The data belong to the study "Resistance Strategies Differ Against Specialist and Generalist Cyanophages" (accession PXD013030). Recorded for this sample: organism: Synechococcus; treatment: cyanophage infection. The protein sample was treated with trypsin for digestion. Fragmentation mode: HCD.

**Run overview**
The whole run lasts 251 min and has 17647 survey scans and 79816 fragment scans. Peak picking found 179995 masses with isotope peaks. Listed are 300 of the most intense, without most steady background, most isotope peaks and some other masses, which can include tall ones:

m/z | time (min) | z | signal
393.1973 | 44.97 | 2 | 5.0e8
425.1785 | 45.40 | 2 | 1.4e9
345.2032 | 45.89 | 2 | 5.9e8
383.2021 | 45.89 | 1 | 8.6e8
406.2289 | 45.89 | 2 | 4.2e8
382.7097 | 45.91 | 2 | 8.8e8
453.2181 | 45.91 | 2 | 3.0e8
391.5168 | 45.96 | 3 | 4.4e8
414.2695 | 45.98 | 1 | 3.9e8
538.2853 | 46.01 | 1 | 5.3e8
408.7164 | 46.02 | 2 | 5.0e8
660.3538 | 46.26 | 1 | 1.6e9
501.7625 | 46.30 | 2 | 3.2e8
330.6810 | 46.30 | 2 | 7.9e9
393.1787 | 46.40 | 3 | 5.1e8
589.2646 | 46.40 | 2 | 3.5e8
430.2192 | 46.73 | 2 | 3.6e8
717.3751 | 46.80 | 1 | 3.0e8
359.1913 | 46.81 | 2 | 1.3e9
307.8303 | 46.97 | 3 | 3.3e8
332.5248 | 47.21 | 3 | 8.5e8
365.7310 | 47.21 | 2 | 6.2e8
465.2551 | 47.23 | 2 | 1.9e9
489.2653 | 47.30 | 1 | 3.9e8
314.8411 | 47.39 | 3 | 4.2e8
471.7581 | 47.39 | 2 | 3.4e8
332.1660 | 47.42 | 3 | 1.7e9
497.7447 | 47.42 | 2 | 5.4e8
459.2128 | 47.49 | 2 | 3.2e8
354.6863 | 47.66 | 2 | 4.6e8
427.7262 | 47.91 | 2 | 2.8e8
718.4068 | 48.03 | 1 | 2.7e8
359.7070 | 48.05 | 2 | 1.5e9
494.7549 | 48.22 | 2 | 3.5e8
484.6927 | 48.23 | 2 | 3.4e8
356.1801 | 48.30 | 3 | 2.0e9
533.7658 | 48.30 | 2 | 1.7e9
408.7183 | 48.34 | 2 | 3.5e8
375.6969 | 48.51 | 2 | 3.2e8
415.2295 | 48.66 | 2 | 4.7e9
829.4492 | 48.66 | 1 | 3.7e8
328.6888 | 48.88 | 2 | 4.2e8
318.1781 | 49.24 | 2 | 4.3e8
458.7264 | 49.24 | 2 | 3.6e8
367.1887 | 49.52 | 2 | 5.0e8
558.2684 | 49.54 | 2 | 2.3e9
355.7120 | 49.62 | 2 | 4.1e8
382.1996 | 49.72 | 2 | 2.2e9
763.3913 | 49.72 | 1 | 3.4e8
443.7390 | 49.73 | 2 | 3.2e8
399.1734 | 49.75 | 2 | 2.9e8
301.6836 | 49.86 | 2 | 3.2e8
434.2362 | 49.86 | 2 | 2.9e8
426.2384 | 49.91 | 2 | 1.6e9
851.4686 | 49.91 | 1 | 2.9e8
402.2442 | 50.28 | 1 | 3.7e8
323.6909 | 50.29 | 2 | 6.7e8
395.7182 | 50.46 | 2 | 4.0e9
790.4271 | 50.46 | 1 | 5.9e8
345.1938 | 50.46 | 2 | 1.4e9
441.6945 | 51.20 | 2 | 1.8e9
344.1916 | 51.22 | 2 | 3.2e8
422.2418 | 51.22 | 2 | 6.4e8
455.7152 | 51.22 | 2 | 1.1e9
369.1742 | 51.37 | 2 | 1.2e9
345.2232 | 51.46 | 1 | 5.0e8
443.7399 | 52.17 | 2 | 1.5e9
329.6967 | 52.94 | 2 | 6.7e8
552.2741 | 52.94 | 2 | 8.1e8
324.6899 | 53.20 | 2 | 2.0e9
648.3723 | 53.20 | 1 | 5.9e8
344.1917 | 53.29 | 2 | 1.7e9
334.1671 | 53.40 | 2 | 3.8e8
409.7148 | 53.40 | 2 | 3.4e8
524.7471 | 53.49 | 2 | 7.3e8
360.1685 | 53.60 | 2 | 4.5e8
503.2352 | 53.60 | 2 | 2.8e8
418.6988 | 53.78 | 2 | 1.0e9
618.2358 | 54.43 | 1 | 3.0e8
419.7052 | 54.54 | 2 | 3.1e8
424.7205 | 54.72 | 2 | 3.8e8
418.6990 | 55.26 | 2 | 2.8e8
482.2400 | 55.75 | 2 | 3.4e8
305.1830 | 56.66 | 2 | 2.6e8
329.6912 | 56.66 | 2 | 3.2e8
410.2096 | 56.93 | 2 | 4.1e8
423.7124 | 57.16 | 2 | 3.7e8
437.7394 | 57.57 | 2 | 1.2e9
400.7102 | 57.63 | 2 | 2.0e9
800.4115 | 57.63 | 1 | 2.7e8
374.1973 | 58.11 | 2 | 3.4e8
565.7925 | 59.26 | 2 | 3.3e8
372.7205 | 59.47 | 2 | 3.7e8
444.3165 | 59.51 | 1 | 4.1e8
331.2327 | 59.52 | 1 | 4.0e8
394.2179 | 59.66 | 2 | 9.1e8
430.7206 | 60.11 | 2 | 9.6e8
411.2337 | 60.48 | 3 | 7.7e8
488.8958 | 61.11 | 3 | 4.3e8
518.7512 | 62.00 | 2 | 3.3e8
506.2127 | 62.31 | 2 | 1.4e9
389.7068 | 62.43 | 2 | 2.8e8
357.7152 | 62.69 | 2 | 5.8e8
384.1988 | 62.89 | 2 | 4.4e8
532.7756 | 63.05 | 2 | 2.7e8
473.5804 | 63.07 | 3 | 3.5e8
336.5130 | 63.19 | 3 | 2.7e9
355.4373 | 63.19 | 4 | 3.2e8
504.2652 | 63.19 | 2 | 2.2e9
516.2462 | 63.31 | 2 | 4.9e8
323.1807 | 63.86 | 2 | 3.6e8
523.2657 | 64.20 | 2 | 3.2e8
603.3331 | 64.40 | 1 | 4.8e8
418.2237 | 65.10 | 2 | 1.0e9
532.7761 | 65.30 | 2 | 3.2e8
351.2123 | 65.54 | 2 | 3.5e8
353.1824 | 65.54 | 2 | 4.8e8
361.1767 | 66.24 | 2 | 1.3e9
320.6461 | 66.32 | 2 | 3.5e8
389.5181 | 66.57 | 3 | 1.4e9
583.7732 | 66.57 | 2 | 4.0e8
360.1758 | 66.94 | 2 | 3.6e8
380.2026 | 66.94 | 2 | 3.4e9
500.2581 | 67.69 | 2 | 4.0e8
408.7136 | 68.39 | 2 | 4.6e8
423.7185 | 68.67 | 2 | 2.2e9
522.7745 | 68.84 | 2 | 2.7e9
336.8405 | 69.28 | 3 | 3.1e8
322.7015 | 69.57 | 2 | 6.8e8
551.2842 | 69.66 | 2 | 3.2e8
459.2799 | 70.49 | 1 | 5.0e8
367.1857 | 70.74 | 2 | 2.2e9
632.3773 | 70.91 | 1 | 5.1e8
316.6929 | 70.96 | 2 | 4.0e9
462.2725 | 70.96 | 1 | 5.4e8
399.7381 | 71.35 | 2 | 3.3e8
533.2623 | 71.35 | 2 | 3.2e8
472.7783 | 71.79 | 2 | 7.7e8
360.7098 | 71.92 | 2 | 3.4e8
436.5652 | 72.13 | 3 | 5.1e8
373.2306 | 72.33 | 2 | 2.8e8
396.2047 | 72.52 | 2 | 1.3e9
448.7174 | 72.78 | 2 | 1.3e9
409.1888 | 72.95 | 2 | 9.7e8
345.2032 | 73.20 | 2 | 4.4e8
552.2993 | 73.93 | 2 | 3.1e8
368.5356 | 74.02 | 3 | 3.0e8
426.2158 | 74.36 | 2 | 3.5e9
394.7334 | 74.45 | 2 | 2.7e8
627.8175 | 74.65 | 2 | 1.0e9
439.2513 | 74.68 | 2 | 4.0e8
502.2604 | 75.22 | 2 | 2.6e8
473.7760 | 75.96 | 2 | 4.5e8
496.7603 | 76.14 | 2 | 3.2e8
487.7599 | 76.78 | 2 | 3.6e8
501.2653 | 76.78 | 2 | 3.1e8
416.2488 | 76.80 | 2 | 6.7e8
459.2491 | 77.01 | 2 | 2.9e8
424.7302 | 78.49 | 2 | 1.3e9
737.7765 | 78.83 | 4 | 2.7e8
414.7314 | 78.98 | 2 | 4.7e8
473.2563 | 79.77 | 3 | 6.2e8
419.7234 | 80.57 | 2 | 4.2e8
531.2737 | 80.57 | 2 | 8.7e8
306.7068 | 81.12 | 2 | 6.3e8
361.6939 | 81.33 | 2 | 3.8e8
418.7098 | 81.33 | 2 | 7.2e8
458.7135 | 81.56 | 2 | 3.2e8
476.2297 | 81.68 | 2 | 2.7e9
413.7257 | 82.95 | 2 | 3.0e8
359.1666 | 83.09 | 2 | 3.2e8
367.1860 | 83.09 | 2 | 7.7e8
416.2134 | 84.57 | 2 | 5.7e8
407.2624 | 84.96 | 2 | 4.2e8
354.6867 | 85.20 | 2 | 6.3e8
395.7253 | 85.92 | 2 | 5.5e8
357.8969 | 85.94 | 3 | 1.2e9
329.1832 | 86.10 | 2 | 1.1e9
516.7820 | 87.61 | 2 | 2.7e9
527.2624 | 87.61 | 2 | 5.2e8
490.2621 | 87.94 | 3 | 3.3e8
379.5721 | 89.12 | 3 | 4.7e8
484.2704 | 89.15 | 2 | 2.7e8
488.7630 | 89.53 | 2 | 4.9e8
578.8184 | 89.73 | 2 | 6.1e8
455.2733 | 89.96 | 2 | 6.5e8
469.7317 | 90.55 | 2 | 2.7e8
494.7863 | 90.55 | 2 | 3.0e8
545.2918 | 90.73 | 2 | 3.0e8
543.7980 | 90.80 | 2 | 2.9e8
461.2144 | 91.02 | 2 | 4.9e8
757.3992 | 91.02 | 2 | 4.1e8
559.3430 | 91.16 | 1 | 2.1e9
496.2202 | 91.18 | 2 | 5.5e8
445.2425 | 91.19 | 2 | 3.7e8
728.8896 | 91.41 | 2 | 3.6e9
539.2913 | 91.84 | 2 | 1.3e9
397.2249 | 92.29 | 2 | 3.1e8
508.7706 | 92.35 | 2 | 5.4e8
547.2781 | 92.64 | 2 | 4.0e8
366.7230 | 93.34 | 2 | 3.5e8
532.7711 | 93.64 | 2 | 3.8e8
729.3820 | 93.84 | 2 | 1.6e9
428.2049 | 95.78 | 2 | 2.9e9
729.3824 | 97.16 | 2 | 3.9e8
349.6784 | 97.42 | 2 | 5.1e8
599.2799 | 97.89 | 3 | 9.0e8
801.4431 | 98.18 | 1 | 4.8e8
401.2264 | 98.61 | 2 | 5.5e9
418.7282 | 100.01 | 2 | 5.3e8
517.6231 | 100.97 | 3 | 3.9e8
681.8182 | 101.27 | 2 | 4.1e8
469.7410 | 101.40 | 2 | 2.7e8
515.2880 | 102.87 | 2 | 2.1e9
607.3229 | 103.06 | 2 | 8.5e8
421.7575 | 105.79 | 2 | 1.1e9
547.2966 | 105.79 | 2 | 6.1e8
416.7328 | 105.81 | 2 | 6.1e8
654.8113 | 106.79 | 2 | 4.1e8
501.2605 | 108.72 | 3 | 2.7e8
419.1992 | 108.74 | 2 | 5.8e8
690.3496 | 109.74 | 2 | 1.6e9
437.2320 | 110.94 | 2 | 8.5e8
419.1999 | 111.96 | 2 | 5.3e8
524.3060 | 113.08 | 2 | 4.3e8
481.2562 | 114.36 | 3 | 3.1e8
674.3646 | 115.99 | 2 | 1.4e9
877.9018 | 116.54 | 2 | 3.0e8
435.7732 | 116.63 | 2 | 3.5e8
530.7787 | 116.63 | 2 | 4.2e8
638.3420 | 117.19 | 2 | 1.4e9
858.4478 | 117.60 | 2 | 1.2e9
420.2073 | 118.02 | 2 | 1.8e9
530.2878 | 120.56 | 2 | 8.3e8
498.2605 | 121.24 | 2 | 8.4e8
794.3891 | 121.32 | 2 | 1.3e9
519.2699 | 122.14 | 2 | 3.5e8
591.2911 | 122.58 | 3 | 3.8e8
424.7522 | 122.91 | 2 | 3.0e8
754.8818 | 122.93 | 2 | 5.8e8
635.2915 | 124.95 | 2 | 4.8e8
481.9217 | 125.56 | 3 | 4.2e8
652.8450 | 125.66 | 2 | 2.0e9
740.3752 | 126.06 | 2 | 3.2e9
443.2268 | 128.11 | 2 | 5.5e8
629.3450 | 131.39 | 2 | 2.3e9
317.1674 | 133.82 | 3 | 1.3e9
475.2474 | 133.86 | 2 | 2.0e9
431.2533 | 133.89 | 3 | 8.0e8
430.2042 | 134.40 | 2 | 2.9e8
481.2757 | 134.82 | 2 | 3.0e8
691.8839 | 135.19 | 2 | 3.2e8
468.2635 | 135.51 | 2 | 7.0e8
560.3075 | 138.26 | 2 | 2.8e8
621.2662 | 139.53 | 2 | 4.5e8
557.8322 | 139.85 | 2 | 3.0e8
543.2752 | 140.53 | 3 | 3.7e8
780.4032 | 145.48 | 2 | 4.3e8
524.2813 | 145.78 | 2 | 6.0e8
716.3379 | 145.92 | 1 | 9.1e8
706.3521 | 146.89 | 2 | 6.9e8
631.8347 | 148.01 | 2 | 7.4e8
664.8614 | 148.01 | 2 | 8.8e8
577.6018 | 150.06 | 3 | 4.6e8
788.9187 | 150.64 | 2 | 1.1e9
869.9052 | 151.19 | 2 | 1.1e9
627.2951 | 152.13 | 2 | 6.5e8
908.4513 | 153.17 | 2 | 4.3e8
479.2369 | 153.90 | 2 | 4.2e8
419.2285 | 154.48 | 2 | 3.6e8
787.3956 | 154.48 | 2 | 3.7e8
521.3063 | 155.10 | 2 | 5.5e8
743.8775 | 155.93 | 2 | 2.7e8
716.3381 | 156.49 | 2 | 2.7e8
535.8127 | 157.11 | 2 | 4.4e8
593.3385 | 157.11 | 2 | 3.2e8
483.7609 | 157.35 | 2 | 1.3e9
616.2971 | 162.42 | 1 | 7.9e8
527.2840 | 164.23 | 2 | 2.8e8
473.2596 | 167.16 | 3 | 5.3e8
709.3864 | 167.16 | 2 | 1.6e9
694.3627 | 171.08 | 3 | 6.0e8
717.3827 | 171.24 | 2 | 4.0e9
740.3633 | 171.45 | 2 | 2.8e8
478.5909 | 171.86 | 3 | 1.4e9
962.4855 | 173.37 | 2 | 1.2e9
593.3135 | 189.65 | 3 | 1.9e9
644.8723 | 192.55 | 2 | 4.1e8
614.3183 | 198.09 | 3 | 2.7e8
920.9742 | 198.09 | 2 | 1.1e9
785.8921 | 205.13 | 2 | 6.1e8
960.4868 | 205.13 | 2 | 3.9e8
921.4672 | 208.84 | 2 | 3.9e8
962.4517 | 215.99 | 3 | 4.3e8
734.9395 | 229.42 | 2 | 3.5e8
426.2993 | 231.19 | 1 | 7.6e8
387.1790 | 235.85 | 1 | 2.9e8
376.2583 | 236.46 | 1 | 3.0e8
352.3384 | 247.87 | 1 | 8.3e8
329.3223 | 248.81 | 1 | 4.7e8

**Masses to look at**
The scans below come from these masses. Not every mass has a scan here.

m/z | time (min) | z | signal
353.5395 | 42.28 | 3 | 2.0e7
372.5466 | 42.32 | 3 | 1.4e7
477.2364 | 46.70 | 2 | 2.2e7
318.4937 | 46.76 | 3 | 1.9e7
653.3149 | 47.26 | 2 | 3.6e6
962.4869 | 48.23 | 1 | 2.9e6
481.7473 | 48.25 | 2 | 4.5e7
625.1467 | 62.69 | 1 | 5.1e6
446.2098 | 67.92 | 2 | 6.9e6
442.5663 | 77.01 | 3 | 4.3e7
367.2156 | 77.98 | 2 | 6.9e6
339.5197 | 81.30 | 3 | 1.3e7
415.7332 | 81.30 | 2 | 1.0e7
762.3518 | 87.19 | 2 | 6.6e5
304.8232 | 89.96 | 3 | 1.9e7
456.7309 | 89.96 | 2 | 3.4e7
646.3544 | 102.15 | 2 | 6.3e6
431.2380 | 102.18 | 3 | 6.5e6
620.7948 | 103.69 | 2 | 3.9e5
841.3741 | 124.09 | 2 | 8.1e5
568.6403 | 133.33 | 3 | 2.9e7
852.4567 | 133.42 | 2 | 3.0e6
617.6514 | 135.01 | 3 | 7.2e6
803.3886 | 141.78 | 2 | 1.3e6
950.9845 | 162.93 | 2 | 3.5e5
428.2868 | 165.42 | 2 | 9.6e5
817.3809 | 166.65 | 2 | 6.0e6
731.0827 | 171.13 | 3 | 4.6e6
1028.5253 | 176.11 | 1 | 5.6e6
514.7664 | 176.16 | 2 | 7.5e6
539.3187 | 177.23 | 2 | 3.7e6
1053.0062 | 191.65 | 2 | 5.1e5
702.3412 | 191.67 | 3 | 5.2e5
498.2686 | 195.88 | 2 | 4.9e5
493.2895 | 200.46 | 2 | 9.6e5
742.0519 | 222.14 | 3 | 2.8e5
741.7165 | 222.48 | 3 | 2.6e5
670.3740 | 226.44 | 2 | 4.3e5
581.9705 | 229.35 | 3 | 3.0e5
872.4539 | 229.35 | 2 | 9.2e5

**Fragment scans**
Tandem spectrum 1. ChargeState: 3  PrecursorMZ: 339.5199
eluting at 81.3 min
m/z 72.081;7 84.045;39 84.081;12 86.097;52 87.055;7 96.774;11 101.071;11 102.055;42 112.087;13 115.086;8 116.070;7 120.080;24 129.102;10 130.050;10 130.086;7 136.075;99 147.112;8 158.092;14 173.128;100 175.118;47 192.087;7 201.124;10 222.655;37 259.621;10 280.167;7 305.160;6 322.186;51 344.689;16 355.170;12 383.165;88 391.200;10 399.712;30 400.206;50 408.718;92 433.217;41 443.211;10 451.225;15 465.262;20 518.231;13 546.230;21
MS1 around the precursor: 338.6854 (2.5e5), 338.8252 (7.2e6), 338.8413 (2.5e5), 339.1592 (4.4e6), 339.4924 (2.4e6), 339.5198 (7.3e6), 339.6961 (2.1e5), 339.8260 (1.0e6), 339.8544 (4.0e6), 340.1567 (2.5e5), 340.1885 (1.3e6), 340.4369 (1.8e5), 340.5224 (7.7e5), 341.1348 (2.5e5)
Matches:
1. SLQEDLRR	secure
Labelled peaks:
84.05: imm E-H2O
86.10: imm L/I
101.07: imm Q
102.06: imm E
112.09: imm R-NH3
158.09: y1-NH3
173.13: a2
175.12: y1
201.12: b2
222.66: y3^2
280.17: y4^2
344.69: y5^2
399.71: y6-H2O^2
400.21: y6-NH3^2
408.72: y6^2
465.26: y7^2

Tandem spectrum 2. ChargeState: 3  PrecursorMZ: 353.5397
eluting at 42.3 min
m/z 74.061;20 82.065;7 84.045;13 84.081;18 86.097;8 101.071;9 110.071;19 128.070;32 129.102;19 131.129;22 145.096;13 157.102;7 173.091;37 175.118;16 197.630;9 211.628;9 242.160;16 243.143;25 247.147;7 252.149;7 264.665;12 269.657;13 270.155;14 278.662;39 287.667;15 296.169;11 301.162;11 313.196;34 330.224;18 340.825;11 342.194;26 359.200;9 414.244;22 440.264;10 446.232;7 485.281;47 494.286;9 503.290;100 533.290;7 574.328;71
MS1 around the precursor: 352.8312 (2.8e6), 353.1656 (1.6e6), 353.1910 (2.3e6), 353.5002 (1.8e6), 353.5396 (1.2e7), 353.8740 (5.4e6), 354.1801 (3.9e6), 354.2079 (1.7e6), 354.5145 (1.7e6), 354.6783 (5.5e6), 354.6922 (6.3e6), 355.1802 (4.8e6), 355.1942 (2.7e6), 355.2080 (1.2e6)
Matches:
1. SAAVRASLQR	uncertain
2. SAARVASLQR	outside chance
The peaks leave doubt about the order of one residue pair.
Labelled peaks for the first candidate:
84.05: imm Q-NH3
86.10: imm L/I
101.07: imm Q
175.12: y1
243.14: b5^2
252.15: y4^2
269.66: b6-H2O^2
278.66: b6^2
287.67: y5^2
414.24: internal VRAS
485.28: b5
503.29: y4
574.33: y5

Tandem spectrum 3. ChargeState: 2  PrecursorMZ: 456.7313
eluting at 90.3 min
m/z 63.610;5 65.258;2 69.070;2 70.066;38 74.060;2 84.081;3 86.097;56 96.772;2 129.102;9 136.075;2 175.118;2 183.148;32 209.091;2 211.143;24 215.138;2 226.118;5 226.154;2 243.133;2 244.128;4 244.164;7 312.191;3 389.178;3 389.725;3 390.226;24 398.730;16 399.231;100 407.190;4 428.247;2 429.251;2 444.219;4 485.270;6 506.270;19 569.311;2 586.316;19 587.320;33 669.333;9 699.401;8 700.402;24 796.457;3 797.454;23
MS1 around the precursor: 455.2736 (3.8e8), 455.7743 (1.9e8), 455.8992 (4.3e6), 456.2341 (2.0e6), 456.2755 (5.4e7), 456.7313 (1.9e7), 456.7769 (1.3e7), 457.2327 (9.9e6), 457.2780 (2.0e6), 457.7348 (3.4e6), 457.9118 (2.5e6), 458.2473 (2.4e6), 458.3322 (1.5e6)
Matches:
1. DKYPSFR	probable
Labelled peaks:
70.07: imm P
84.08: imm K-NH3
136.08: imm Y
175.12: y1
226.12: b2-H2O
244.13: b2
389.18: b3-H2O
407.19: b3
506.27: y4
669.33: y5
Probable co-eluting peptide: IPLTGPSPK (2+), giving b2 211.14, y2 244.16, y4 428.25, y5 485.27, y6 586.32, y7 699.40, y8 796.46

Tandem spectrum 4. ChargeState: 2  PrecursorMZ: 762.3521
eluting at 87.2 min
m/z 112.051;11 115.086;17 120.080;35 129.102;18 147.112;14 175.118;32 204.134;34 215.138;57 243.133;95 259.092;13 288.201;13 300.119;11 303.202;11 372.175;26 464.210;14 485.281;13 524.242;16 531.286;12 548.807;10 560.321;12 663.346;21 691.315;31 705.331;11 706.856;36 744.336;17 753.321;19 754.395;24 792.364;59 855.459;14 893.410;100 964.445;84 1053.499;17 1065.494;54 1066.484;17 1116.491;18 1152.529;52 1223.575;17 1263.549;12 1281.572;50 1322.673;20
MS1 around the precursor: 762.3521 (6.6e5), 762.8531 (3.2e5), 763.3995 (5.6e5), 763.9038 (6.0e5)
Matches:
1. LEESTATTC(+57.02)NEIR	secure
Labelled peaks:
175.12: y1
215.14: a2
243.13: b2
259.09: internal EE
288.20: y2
372.18: b3
524.24: y9-H2O^2
531.29: y4
691.32: y5
792.36: y6
893.41: y7
964.45: y8
1065.49: y9
1152.53: y10
1263.55: y11-H2O
1281.57: y11

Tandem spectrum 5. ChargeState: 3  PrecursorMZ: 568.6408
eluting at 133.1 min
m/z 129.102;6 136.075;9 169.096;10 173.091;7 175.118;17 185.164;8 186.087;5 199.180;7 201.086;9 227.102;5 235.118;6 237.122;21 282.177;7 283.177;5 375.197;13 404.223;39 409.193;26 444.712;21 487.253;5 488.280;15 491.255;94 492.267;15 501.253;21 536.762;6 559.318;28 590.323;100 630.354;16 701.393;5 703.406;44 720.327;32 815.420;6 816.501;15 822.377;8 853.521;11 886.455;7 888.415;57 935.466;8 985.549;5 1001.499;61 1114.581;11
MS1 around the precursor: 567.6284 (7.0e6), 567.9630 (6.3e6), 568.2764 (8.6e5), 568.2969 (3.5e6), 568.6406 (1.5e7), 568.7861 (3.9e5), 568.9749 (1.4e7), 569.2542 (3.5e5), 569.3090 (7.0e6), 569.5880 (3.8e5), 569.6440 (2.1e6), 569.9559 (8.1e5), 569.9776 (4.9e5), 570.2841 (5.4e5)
Matches:
1. PHQEVEPALIVSGATR	secure
Labelled peaks:
169.10: internal PA
173.09: internal AT
175.12: y1
227.10: internal EP
235.12: b2
282.18: internal PAL
404.22: y4
409.19: b7^2
444.71: b8^2
491.26: y5
501.25: b9^2
590.32: y6
703.41: y7
720.33: b6
888.42: b8
1001.50: b9
1114.58: b10

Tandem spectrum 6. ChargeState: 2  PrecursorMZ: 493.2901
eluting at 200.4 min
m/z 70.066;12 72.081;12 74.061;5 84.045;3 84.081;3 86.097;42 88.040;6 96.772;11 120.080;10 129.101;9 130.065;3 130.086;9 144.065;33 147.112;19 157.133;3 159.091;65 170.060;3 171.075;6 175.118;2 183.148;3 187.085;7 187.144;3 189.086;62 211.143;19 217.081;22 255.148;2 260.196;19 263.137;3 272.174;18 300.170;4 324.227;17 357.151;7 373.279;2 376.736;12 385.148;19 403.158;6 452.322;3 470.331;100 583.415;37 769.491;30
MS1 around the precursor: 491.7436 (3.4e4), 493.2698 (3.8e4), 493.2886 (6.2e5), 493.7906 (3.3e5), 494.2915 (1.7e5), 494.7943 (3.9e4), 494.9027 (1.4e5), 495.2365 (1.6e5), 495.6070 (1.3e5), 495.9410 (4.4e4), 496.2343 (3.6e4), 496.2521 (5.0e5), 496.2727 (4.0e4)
Matches:
1. DTWIPLLK	secure
Labelled peaks:
70.07: imm P
74.06: imm T
84.08: imm K-NH3
86.10: imm L/I
88.04: a1
129.10: y1-H2O
130.09: y1-NH3
147.11: y1
159.09: imm W
183.15: internal IP-CO
189.09: a2
211.14: internal IP
217.08: b2
260.20: y2
272.17: internal WI-CO
300.17: internal WI
324.23: internal IPL
373.28: y3
376.74: y6-NH3^2
385.15: b3-H2O
403.16: b3
452.32: y4-H2O
470.33: y4
583.42: y5
769.49: y6

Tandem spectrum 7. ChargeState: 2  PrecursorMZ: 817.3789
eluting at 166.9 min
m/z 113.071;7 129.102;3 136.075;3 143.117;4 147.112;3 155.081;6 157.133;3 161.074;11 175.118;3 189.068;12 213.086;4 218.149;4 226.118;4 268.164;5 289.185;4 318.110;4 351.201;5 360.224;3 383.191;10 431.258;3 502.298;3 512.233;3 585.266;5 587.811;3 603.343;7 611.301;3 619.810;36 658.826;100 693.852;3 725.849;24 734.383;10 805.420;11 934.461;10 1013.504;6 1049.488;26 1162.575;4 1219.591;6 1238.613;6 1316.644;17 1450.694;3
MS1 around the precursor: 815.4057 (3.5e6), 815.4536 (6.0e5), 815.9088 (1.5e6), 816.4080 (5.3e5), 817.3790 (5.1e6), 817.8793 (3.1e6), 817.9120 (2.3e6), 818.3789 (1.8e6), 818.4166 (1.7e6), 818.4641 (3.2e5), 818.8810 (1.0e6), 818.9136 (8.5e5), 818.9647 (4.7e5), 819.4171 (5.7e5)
Matches:
1. GMEPGIDEAMTAAAAAK	secure
Labelled peaks:
129.10: y1-H2O
147.11: y1
155.08: internal PG
161.07: a2
189.07: b2
218.15: y2
268.16: internal PGI
289.19: y3
318.11: b3
360.22: y4
383.19: internal PGID
431.26: y5
502.30: y6
512.23: internal PGIDE
585.27: b6
603.34: y7
658.83: y14^2
734.38: y8
805.42: y9
934.46: y10
1049.49: y11
1162.58: y12
1219.59: y13
1316.64: y14

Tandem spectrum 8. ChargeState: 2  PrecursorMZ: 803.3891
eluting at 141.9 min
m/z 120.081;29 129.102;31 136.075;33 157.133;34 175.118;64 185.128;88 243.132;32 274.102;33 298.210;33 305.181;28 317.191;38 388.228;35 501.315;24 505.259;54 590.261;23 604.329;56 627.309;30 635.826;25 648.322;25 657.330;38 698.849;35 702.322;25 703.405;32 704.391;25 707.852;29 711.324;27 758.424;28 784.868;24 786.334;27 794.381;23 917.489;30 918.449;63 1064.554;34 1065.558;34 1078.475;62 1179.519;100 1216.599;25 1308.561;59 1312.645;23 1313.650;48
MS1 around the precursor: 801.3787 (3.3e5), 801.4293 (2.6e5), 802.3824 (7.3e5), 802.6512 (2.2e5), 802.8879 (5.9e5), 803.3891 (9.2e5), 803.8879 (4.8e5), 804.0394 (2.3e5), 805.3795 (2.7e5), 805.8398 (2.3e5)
Matches:
1. IALETC(+57.02)C(+57.02)QELAAAR	secure
Labelled peaks:
157.13: a2
175.12: y1
185.13: b2
243.13: internal LE
298.21: b3
317.19: y3
388.23: y4
501.32: y5
590.26: y10^2
702.32: y12-H2O^2
711.32: y12^2
758.42: y7
794.38: prec-H2O^2
918.45: y8
1078.48: y9
1179.52: y10
1308.56: y11

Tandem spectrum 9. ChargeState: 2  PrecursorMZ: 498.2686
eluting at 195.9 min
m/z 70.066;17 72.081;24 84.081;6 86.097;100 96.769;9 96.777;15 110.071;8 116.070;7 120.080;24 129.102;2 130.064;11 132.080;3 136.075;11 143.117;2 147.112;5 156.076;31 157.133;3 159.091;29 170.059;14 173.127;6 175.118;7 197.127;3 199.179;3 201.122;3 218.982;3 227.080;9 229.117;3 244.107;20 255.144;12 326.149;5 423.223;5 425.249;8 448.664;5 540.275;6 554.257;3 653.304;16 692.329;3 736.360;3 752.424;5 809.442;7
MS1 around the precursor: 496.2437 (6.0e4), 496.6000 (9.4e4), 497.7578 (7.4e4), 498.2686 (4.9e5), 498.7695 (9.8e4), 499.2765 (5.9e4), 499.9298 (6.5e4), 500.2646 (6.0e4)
Matches:
1. WGVLDGLVH	secure
Labelled peaks:
72.08: imm V
86.10: imm L/I
110.07: imm H
156.08: y1
159.09: imm W
201.12: internal LD-CO
229.12: internal LD
244.11: b2
255.14: y2
425.25: y4
540.28: y5
752.42: y7
809.44: y8

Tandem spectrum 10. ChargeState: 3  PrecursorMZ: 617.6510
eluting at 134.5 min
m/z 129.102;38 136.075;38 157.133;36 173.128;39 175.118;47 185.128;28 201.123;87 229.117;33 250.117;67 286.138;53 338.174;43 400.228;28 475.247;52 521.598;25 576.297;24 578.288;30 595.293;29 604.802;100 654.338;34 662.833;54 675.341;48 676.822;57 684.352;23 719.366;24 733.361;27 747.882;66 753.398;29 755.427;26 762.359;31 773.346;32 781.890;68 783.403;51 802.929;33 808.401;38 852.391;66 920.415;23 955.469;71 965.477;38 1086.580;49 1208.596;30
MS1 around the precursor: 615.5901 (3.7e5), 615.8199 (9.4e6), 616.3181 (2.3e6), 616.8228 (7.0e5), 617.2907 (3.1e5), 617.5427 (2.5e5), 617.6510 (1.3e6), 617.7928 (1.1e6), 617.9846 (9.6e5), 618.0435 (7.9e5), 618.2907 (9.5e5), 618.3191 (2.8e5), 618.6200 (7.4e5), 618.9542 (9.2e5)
Matches:
1. GDLAGISSK(+57.02)LGGSAYQNR	uncertain
Labelled peaks:
136.08: imm Y
175.12: y1
286.14: b3
662.83: y12^2
719.37: y13^2
747.88: y14^2
781.89: b16^2
783.40: y15^2
852.39: y8
965.48: y9

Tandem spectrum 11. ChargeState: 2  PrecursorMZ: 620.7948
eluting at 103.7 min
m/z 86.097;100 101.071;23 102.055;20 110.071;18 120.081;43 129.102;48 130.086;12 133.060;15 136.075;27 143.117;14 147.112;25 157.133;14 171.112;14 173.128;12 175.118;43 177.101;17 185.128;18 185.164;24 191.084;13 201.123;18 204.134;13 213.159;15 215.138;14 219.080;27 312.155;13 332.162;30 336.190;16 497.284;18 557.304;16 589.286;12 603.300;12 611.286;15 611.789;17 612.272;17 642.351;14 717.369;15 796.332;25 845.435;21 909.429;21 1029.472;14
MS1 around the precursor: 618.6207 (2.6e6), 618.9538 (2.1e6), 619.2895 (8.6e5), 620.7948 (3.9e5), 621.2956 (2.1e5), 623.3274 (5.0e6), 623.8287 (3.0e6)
Matches:
1. M(+15.99)ALLTC(+57.02)M(+15.99)VNR	uncertain
Labelled peaks:
86.10: imm L/I
175.12: y1
191.08: a2
219.08: b2
332.16: b3
611.79: prec-H2O^2
612.27: prec-NH3^2
796.33: y6
909.43: y7

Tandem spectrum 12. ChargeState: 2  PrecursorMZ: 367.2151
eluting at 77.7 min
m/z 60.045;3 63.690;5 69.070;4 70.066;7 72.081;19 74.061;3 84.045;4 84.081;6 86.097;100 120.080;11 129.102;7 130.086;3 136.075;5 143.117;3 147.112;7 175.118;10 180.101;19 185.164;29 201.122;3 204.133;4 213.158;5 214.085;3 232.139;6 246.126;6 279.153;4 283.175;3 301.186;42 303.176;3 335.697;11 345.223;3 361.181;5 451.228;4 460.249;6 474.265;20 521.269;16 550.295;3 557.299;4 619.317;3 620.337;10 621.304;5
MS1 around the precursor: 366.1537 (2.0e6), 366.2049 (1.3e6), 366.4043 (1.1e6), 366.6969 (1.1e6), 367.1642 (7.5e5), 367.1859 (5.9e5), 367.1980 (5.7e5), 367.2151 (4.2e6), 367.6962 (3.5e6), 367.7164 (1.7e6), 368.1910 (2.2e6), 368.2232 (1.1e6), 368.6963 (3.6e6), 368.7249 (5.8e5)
Matches:
1. IVGYPGK	secure
Labelled peaks:
70.07: imm P
72.08: imm V
84.08: imm K-NH3
86.10: imm L/I
129.10: y1-H2O
130.09: y1-NH3
136.08: imm Y
147.11: y1
185.16: a2
204.13: y2
213.16: b2
283.18: y3-H2O
301.19: y3
521.27: y5
620.34: y6

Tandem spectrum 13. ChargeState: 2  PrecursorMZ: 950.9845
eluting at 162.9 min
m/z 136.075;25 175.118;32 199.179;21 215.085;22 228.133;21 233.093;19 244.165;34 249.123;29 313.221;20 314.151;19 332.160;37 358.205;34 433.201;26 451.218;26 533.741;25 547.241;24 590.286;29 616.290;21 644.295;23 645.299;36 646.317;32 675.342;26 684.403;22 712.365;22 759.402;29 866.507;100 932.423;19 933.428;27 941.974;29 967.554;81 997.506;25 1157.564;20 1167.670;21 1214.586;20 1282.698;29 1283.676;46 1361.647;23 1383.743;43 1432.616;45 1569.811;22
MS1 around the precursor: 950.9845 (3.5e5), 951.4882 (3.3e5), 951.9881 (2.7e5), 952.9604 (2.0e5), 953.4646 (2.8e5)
Matches:
1. MTVGETDSLTPAQLVNPK	secure
Labelled peaks:
215.09: b2-H2O
233.09: b2
244.17: y2
314.15: b3-H2O
332.16: b3
358.21: y3
866.51: y8
941.97: prec-H2O^2
967.55: y9
1167.67: y11
1282.70: y12
1383.74: y13
1569.81: y15

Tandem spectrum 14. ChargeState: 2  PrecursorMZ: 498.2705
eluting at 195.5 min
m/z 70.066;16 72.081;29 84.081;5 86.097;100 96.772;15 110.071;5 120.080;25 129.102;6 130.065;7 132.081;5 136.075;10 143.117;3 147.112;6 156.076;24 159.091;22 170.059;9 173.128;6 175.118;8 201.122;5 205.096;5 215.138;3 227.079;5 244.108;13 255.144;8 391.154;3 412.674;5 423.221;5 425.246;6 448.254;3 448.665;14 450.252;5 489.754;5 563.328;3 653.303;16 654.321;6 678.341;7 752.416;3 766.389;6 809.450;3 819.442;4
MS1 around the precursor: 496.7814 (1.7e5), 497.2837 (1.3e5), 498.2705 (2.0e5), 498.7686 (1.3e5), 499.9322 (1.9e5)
Same precursor as scan 9 and at about the same time. The peaks in common include that scan's b2, y1, y2, y4, y7 and y8.
Matches:
1. WGVLDGLVH	secure
Labelled peaks:
72.08: imm V
86.10: imm L/I
110.07: imm H
156.08: y1
159.09: imm W
244.11: b2
255.14: y2
425.25: y4
489.75: prec-NH3^2
752.42: y7
809.45: y8

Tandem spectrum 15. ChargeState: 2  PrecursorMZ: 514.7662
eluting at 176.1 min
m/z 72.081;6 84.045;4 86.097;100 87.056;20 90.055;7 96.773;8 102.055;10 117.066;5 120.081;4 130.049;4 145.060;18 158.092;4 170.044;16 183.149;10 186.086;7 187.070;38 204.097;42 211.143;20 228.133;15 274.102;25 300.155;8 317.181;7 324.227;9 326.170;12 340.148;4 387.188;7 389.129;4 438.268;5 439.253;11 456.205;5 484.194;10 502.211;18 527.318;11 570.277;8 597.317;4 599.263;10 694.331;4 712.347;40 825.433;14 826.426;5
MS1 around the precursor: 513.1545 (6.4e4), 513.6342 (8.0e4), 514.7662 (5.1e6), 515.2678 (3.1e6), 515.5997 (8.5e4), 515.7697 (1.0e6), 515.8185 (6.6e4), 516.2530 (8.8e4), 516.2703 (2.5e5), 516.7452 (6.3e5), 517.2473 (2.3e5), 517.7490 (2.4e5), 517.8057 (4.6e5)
Matches:
1. SGELDPLLNA	secure
Labelled peaks:
84.05: imm E-H2O
86.10: imm L/I
87.06: imm N
90.06: y1
102.06: imm E
117.07: a2
145.06: b2
183.15: internal PL-CO
186.09: y2-H2O
187.07: y2-NH3
204.10: y2
211.14: internal PL
228.13: internal LN
274.10: b3
300.16: y3-NH3
317.18: y3
324.23: internal PLL
326.17: internal LDP
387.19: b4
438.27: internal PLLN
439.25: internal LDPL
502.21: b5
527.32: y5
599.26: b6
694.33: b7-H2O
712.35: b7
825.43: b8

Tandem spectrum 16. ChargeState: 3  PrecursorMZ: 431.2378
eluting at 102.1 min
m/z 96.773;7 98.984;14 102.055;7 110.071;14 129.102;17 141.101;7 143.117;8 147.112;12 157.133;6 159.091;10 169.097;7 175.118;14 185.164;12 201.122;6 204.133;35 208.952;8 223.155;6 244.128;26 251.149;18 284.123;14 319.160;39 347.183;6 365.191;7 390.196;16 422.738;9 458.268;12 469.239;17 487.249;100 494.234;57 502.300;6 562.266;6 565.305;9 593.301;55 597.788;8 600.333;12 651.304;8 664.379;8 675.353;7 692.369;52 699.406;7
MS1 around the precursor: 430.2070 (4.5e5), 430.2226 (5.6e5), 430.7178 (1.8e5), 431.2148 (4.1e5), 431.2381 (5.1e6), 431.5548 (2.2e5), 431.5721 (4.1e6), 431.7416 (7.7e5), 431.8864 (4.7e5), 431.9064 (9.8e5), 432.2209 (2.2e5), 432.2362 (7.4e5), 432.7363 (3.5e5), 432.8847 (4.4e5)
Matches:
1. HLNEVVIPAN(+0.98)GK	secure
Labelled peaks:
102.06: imm E
110.07: imm H
129.10: y1-H2O
141.10: internal PA-CO
147.11: y1
169.10: internal PA
204.13: y2
223.16: a2
244.13: y5^2
251.15: b2
284.12: internal PAN(+0.98)
319.16: y3
347.18: b3-H2O
365.19: b3
390.20: y4
487.25: y5
494.23: b4
565.31: a5
593.30: b5
600.33: y6
664.38: a6
692.37: b6
699.41: y7

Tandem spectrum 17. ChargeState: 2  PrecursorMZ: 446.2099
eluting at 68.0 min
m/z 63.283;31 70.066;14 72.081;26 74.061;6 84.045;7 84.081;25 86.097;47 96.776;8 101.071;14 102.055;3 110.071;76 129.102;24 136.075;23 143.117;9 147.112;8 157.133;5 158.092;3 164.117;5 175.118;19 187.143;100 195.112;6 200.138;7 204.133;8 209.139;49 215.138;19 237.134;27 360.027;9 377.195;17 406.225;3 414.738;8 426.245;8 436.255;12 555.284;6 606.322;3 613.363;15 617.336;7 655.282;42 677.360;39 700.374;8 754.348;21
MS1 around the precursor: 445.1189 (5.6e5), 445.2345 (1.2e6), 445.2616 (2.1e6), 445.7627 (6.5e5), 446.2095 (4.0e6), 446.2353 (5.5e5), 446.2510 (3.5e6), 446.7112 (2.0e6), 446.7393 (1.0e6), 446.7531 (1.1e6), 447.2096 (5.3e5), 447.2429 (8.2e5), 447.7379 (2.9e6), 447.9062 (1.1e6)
Matches:
1. HVYDMAR	secure
Labelled peaks:
72.08: imm V
110.07: imm H
136.08: imm Y
158.09: y1-NH3
175.12: y1
209.14: a2
237.13: b2
377.20: y3
655.28: y5
754.35: y6

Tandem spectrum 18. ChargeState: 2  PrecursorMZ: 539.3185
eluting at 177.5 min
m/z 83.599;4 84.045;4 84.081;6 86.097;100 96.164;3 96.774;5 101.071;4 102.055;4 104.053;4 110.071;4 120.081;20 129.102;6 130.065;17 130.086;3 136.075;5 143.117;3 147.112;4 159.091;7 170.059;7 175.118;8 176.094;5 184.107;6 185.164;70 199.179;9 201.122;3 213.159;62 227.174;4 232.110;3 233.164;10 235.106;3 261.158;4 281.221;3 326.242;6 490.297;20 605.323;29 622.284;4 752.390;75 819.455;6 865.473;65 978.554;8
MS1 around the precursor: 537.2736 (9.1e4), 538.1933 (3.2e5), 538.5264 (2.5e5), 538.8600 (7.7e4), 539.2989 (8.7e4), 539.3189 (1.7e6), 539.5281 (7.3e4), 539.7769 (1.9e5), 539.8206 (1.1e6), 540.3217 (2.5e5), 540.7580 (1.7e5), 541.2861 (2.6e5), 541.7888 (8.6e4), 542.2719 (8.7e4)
Matches:
1. VLIFDTTLR	secure
Labelled peaks:
86.10: imm L/I
120.08: imm F
175.12: y1
185.16: a2
199.18: internal LI-CO
213.16: b2
227.17: internal LI
233.16: internal IF-CO
261.16: internal IF
326.24: b3
490.30: y4
605.32: y5
752.39: y6
865.47: y7
978.55: y8

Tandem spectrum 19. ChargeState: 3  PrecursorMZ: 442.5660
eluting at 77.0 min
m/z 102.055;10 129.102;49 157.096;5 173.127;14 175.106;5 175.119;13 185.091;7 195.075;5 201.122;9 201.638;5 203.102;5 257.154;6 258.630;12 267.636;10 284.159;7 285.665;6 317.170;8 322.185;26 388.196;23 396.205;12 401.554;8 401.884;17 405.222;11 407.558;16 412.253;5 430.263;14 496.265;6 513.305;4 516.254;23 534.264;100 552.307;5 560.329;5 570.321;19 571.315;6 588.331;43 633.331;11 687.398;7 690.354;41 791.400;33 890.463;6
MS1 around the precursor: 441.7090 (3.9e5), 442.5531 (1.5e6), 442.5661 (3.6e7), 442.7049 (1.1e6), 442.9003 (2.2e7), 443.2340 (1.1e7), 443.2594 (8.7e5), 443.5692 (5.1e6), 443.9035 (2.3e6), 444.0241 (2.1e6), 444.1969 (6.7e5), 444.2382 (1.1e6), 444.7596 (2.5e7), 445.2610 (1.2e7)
Matches: not identified

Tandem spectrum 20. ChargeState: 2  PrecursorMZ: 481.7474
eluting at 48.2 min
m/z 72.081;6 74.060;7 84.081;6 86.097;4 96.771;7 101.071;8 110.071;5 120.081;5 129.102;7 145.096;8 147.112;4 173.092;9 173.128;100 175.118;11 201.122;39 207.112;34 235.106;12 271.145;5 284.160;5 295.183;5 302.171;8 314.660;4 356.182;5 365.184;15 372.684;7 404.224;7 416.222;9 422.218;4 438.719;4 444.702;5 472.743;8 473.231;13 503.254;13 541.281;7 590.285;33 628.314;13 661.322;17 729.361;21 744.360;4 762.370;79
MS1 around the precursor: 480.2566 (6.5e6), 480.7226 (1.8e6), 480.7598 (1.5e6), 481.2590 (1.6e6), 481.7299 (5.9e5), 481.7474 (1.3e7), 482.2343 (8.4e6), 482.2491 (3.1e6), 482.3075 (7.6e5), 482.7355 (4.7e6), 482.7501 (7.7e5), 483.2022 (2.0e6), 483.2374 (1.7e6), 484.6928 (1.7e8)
Matches:
1. TVTASSGSPR	secure
Labelled peaks:
72.08: imm V
74.06: a1
145.10: internal TA-CO
173.09: internal TA
173.13: a2
175.12: y1
201.12: b2
284.16: b3-H2O
302.17: b3
372.68: y8-H2O^2
416.22: y4
422.22: y9-H2O^2
472.74: prec-H2O^2
473.23: prec-NH3^2
503.25: y5
590.29: y6
661.32: y7
744.36: y8-H2O
762.37: y8

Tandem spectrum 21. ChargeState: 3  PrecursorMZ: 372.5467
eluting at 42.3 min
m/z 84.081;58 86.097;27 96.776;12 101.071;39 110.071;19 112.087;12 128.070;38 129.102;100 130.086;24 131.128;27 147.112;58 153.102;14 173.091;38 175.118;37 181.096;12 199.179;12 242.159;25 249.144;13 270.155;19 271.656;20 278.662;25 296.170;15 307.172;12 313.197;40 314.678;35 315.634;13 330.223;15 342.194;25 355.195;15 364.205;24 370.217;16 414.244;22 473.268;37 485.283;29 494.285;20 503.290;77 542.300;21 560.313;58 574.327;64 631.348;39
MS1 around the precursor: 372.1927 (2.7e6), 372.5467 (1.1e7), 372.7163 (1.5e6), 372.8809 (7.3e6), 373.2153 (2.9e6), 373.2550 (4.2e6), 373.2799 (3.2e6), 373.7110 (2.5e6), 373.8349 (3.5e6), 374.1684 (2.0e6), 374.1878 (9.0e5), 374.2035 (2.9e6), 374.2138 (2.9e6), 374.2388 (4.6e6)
Matches:
1. APVSGAAMGLIK picked at isotope +1	outside chance
2. (+57.02)-SAAVRASLQR	outside chance
The evidence is split between these peptides.
Labelled peaks for the first candidate:
84.08: imm K-NH3
86.10: imm L/I
129.10: y1-H2O
130.09: y1-NH3
147.11: y1
355.20: b4

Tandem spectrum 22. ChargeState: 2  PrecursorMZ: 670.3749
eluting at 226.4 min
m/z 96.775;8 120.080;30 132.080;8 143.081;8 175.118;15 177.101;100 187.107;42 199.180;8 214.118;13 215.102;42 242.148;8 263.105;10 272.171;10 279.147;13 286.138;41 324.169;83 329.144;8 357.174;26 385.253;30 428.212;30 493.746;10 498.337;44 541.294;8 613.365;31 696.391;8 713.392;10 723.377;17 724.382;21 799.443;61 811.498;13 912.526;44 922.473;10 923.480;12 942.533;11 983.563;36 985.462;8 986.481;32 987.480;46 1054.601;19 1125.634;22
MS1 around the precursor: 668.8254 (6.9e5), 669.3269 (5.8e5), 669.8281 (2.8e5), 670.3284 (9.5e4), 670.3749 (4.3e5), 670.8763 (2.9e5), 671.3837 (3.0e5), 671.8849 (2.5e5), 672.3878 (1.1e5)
Matches:
1. DVAAALWDLPLR	secure
Labelled peaks:
143.08: internal AA
175.12: y1
187.11: a2
214.12: internal AAA
215.10: b2
242.15: internal VAA
286.14: b3
357.17: b4
385.25: y3
428.21: b5
498.34: y4
541.29: b6
613.37: y5
799.44: y6
912.53: y7
983.56: y8
1054.60: y9
1125.63: y10

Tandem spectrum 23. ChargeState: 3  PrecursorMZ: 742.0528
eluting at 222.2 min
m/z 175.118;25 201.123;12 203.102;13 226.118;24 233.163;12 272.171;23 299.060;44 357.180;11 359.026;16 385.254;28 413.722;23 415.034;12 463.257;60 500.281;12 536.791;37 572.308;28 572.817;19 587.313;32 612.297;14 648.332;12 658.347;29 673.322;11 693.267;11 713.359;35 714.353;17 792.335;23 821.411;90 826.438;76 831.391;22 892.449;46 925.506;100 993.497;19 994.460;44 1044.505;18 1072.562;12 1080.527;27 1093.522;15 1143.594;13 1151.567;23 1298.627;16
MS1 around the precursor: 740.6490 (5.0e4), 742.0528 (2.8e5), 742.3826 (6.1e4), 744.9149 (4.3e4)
Matches:
1. RGEADLALVFASTAYASDLPR picked at isotope +1	secure
Labelled peaks:
175.12: y1
272.17: y2
357.18: b7^2
385.25: y3
413.72: b8^2
463.26: b9^2
500.28: y4
536.79: b10^2
572.31: b11^2
587.31: y5
658.35: y6
713.36: b7
821.41: y7
826.44: b8
892.45: y8
925.51: b9
993.50: y9
1080.53: y10
1151.57: y11
1298.63: y12

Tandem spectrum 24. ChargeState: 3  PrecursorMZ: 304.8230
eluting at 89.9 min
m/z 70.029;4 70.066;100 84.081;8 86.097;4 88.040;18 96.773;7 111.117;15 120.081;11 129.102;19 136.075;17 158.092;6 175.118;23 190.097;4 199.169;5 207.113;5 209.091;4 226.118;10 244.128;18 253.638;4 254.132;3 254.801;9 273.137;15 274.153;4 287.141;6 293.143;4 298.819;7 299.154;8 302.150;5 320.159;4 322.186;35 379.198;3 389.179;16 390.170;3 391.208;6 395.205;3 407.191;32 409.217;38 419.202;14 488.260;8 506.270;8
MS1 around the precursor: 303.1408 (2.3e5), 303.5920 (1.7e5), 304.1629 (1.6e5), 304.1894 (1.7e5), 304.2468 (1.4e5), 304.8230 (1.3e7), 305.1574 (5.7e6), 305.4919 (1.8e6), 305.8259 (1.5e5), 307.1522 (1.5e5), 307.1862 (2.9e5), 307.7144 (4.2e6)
Same neutral mass as scan 3, at another charge and at about the same time. The peaks in common include scan 3's b2, b3, y1 and y4.
Matches:
1. DKYPSFR	secure
Labelled peaks:
70.07: imm P
84.08: imm K-NH3
88.04: a1
120.08: imm F
136.08: imm Y
158.09: y1-NH3
175.12: y1
226.12: b2-H2O
244.13: b2
253.64: y4^2
298.82: prec-H2O^3
299.15: prec-H2O^3 13C
322.19: y2
379.20: a3
389.18: b3-H2O
391.21: y3-H2O
407.19: b3
409.22: y3
488.26: y4-H2O
506.27: y4

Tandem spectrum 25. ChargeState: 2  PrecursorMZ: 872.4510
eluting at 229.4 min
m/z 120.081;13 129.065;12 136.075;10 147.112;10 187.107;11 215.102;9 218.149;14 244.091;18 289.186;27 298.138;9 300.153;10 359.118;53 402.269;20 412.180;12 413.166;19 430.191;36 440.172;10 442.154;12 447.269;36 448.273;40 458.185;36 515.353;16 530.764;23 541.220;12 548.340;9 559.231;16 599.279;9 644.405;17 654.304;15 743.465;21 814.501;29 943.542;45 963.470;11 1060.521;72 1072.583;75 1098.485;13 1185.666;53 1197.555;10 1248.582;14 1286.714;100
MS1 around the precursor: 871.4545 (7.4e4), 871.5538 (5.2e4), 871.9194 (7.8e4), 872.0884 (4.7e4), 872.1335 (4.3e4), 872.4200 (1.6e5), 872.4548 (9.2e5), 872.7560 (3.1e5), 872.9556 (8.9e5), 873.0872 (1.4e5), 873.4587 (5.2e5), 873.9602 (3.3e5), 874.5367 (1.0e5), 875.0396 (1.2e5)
Matches:
1. GADDVTLEEAVELLAAK	secure
Labelled peaks:
129.07: b2
147.11: y1
187.11: internal DV-CO
215.10: internal DV
218.15: y2
244.09: b3
289.19: y3
300.15: internal EAV
359.12: b4
402.27: y4
430.19: a5
440.17: b5-H2O
458.19: b5
515.35: y5
541.22: b6-H2O
559.23: b6
654.30: b7-H2O
743.47: y7
814.50: y8
943.54: y9
1072.58: y10
1185.67: y11
1286.71: y12

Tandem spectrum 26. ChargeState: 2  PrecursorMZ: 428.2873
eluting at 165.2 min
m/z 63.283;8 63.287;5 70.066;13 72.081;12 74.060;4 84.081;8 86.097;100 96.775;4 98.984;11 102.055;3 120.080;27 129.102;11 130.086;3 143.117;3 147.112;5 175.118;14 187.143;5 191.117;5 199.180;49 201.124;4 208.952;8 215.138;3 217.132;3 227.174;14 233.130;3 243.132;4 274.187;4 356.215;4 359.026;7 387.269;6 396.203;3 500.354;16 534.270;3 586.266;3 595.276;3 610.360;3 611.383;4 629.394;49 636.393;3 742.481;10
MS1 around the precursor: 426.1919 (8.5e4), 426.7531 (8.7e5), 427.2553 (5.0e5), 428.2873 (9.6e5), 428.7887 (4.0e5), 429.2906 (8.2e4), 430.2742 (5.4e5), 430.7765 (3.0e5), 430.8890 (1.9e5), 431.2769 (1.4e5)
Matches:
1. LLELIVR	secure
Labelled peaks:
72.08: imm V
86.10: imm L/I
102.06: imm E
175.12: y1
199.18: a2
215.14: internal LE-CO
227.17: b2
243.13: internal LE
274.19: y2
356.22: b3
387.27: y3
500.35: y4
611.38: y5-H2O
629.39: y5
742.48: y6

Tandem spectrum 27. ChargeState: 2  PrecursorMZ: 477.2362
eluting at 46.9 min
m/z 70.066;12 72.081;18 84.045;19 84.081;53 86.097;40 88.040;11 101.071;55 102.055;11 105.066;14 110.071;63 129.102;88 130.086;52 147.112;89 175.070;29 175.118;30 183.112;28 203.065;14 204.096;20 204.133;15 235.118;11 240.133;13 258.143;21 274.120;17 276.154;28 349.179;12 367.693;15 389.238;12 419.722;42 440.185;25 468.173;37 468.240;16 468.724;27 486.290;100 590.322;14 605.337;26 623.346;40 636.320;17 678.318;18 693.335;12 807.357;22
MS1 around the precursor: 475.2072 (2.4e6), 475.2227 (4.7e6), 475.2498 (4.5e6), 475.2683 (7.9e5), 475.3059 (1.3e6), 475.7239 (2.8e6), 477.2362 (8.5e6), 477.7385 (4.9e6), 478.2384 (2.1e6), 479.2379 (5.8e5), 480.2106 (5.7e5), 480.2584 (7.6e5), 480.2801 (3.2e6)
Matches:
1. DSQHPIEK	secure
Labelled peaks:
70.07: imm P
84.05: imm E-H2O
84.08: imm K-NH3
86.10: imm L/I
88.04: a1
101.07: imm Q
102.06: imm E
110.07: imm H
129.10: y1-H2O
130.09: y1-NH3
147.11: y1
175.07: a2
203.07: b2
235.12: internal HP
258.14: y2-H2O
276.15: y2
367.69: y6-NH3^2
389.24: y3
419.72: y7^2
468.72: prec-NH3^2
486.29: y4
605.34: y5-H2O
623.35: y5
678.32: b6
807.36: b7

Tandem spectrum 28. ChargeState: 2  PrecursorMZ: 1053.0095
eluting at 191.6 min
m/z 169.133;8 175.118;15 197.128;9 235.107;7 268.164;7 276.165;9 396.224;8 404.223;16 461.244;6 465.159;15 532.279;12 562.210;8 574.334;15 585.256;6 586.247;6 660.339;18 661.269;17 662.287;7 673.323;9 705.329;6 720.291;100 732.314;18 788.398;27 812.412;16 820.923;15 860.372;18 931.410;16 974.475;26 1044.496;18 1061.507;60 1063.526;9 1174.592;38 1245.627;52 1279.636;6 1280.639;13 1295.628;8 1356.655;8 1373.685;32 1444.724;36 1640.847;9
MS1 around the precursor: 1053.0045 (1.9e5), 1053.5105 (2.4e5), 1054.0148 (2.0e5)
Matches:
1. FSDDPVAQALSWQQQGATR	secure
Labelled peaks:
169.13: internal PV-CO
175.12: y1
197.13: internal PV
235.11: b2
268.16: internal PVA
276.17: y2
396.22: internal PVAQ
404.22: y4
465.16: b4
532.28: y5
562.21: b5
660.34: y6
732.31: b7
788.40: y7
812.41: y15-NH3^2
820.92: y15^2
860.37: b8
931.41: b9
974.48: y8
1044.50: b10
1061.51: y9
1174.59: y10
1245.63: y11
1356.66: y12-NH3
1373.69: y12
1444.72: y13
1640.85: y15

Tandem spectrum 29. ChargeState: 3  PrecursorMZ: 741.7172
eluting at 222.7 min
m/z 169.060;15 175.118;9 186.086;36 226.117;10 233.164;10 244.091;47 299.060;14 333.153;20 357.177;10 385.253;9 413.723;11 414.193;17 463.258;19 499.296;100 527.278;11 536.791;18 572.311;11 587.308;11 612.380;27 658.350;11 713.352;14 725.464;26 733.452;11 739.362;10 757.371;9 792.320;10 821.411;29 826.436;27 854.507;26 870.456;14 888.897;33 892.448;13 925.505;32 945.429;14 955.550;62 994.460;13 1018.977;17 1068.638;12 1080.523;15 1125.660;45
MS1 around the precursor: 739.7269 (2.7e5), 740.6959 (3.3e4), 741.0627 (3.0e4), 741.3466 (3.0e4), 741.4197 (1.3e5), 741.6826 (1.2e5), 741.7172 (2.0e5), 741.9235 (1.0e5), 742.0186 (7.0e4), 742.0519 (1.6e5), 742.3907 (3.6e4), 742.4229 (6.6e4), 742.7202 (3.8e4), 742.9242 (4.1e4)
Matches:
1. RGEADLALVFASTAYASDLPR	secure
Labelled peaks:
175.12: y1
357.18: b7^2
385.25: y3
413.72: b8^2
463.26: b9^2
536.79: b10^2
572.31: b11^2
587.31: y5
658.35: y6
713.35: b7
821.41: y7
826.44: b8
892.45: y8
925.51: b9
1080.52: y10

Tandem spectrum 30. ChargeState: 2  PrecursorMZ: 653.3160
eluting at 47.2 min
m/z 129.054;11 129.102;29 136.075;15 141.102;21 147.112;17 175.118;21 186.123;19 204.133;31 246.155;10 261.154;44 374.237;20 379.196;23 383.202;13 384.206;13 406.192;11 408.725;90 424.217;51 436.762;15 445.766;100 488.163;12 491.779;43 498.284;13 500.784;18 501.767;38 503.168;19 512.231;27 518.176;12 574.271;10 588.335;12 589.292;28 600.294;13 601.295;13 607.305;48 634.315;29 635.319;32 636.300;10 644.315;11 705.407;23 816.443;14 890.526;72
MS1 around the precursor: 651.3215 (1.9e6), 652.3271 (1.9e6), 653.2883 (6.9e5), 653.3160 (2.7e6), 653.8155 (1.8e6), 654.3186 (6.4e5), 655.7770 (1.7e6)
Matches:
1. K(+57.02)EQQTIDSDGK	outside chance
2. KE(+57.02)QQTIDSDGK	outside chance
3. KEQQTID(+57.02)SDGK	outside chance
These differ only in where the modification sits.
Labelled peaks for the first candidate:
129.10: y1-H2O
147.11: y1
186.12: y2-H2O
204.13: y2
384.21: b6-H2O^2
406.19: y4
634.32: y6
644.32: prec-H2O^2

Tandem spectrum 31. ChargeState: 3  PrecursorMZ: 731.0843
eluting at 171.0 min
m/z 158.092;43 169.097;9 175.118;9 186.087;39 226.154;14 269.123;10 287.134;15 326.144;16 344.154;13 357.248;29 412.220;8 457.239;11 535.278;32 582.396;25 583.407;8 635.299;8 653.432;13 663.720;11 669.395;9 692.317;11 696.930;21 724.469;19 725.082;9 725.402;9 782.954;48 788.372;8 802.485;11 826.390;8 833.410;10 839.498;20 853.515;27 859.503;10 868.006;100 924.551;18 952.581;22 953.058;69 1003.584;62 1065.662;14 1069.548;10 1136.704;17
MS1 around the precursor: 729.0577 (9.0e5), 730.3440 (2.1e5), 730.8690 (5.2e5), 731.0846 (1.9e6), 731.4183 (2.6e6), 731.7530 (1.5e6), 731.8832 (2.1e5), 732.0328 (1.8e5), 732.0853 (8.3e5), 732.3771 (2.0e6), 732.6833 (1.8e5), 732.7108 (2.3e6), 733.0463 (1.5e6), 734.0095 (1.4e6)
Matches:
1. NATGLGLGDAK(+57.02)ALVEAAPKPIK	favoured
Labelled peaks:
158.09: a2
169.10: internal AP
186.09: b2
226.15: internal PK
269.12: b3-H2O
287.13: b3
326.14: b4-H2O
344.15: b4
357.25: y3
457.24: b5
582.40: y5
653.43: y6
669.40: y20^3
696.93: y13^2
724.47: y7
725.08: prec-H2O^3
725.40: prec-NH3^3
782.95: y15^2
839.50: y16^2
853.52: y8
868.01: y17^2
924.55: y18^2
952.58: y9
953.06: y19^2
1003.58: y20^2
1065.66: y10
1136.70: y11

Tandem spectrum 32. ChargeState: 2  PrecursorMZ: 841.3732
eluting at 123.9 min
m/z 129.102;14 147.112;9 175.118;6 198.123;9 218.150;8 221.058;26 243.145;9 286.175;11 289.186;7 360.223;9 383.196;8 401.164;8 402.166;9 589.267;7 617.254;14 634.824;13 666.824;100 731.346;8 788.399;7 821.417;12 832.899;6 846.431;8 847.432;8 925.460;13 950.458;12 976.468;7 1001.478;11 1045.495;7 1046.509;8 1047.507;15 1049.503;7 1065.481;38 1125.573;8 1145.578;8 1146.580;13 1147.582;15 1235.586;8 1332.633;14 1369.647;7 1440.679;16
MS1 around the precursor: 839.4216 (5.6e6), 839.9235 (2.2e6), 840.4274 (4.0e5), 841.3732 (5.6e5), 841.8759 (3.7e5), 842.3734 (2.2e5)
Relative to scan 7, the neutral mass is about 47.99 Da heavier. Recurring here: that scan's y1, y2, y3 and y4.
Matches:
1. GM(+31.99)EPGIDEAM(+15.99)TAAAAAK	probable
Labelled peaks:
129.10: y1-H2O
147.11: y1
218.15: y2
221.06: b2
289.19: y3
360.22: y4
617.25: b6
634.82: y14-CH4SO^2
666.82: y14^2
731.35: y15^2
821.42: y9
950.46: y10
1065.48: y11
1235.59: y13
1332.63: y14

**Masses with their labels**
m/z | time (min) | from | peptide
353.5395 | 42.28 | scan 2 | SAAVRASLQR (only a guess)
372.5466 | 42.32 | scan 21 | APVSGAAMGLIK picked at isotope +1 (only a guess)
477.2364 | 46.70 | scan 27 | DSQHPIEK
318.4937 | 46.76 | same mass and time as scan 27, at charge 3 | DSQHPIEK
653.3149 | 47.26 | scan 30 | K(+57.02)EQQTIDSDGK (only a guess)
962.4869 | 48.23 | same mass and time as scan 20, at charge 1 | TVTASSGSPR
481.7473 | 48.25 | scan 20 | TVTASSGSPR
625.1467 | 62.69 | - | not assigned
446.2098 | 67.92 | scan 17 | HVYDMAR
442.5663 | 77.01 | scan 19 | not assigned
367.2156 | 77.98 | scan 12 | IVGYPGK
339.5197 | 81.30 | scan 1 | SLQEDLRR
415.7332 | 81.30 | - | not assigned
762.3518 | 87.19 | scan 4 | LEESTATTC(+57.02)NEIR
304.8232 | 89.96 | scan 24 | DKYPSFR
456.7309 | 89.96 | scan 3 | DKYPSFR
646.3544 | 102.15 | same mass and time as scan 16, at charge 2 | HLNEVVIPAN(+0.98)GK
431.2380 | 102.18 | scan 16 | HLNEVVIPAN(+0.98)GK
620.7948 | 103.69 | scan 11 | M(+15.99)ALLTC(+57.02)M(+15.99)VNR (only a guess)
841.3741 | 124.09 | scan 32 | GM(+31.99)EPGIDEAM(+15.99)TAAAAAK
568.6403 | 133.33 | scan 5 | PHQEVEPALIVSGATR
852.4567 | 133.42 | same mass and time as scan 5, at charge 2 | PHQEVEPALIVSGATR
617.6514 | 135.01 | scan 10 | GDLAGISSK(+57.02)LGGSAYQNR (only a guess)
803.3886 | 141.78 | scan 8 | IALETC(+57.02)C(+57.02)QELAAAR
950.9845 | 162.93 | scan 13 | MTVGETDSLTPAQLVNPK
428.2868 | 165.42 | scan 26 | LLELIVR
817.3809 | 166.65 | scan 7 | GMEPGIDEAMTAAAAAK
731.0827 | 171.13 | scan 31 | NATGLGLGDAK(+57.02)ALVEAAPKPIK (uncertain)
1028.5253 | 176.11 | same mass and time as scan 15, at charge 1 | SGELDPLLNA
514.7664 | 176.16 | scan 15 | SGELDPLLNA
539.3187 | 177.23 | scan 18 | VLIFDTTLR
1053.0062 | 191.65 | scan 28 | FSDDPVAQALSWQQQGATR
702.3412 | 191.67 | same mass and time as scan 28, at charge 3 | FSDDPVAQALSWQQQGATR
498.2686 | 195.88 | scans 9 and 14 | WGVLDGLVH
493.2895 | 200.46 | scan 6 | DTWIPLLK
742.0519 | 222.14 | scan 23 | RGEADLALVFASTAYASDLPR picked at isotope +1
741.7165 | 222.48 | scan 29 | RGEADLALVFASTAYASDLPR
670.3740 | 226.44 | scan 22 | DVAAALWDLPLR
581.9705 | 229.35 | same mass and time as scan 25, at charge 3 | GADDVTLEEAVELLAAK
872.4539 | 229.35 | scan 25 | GADDVTLEEAVELLAAK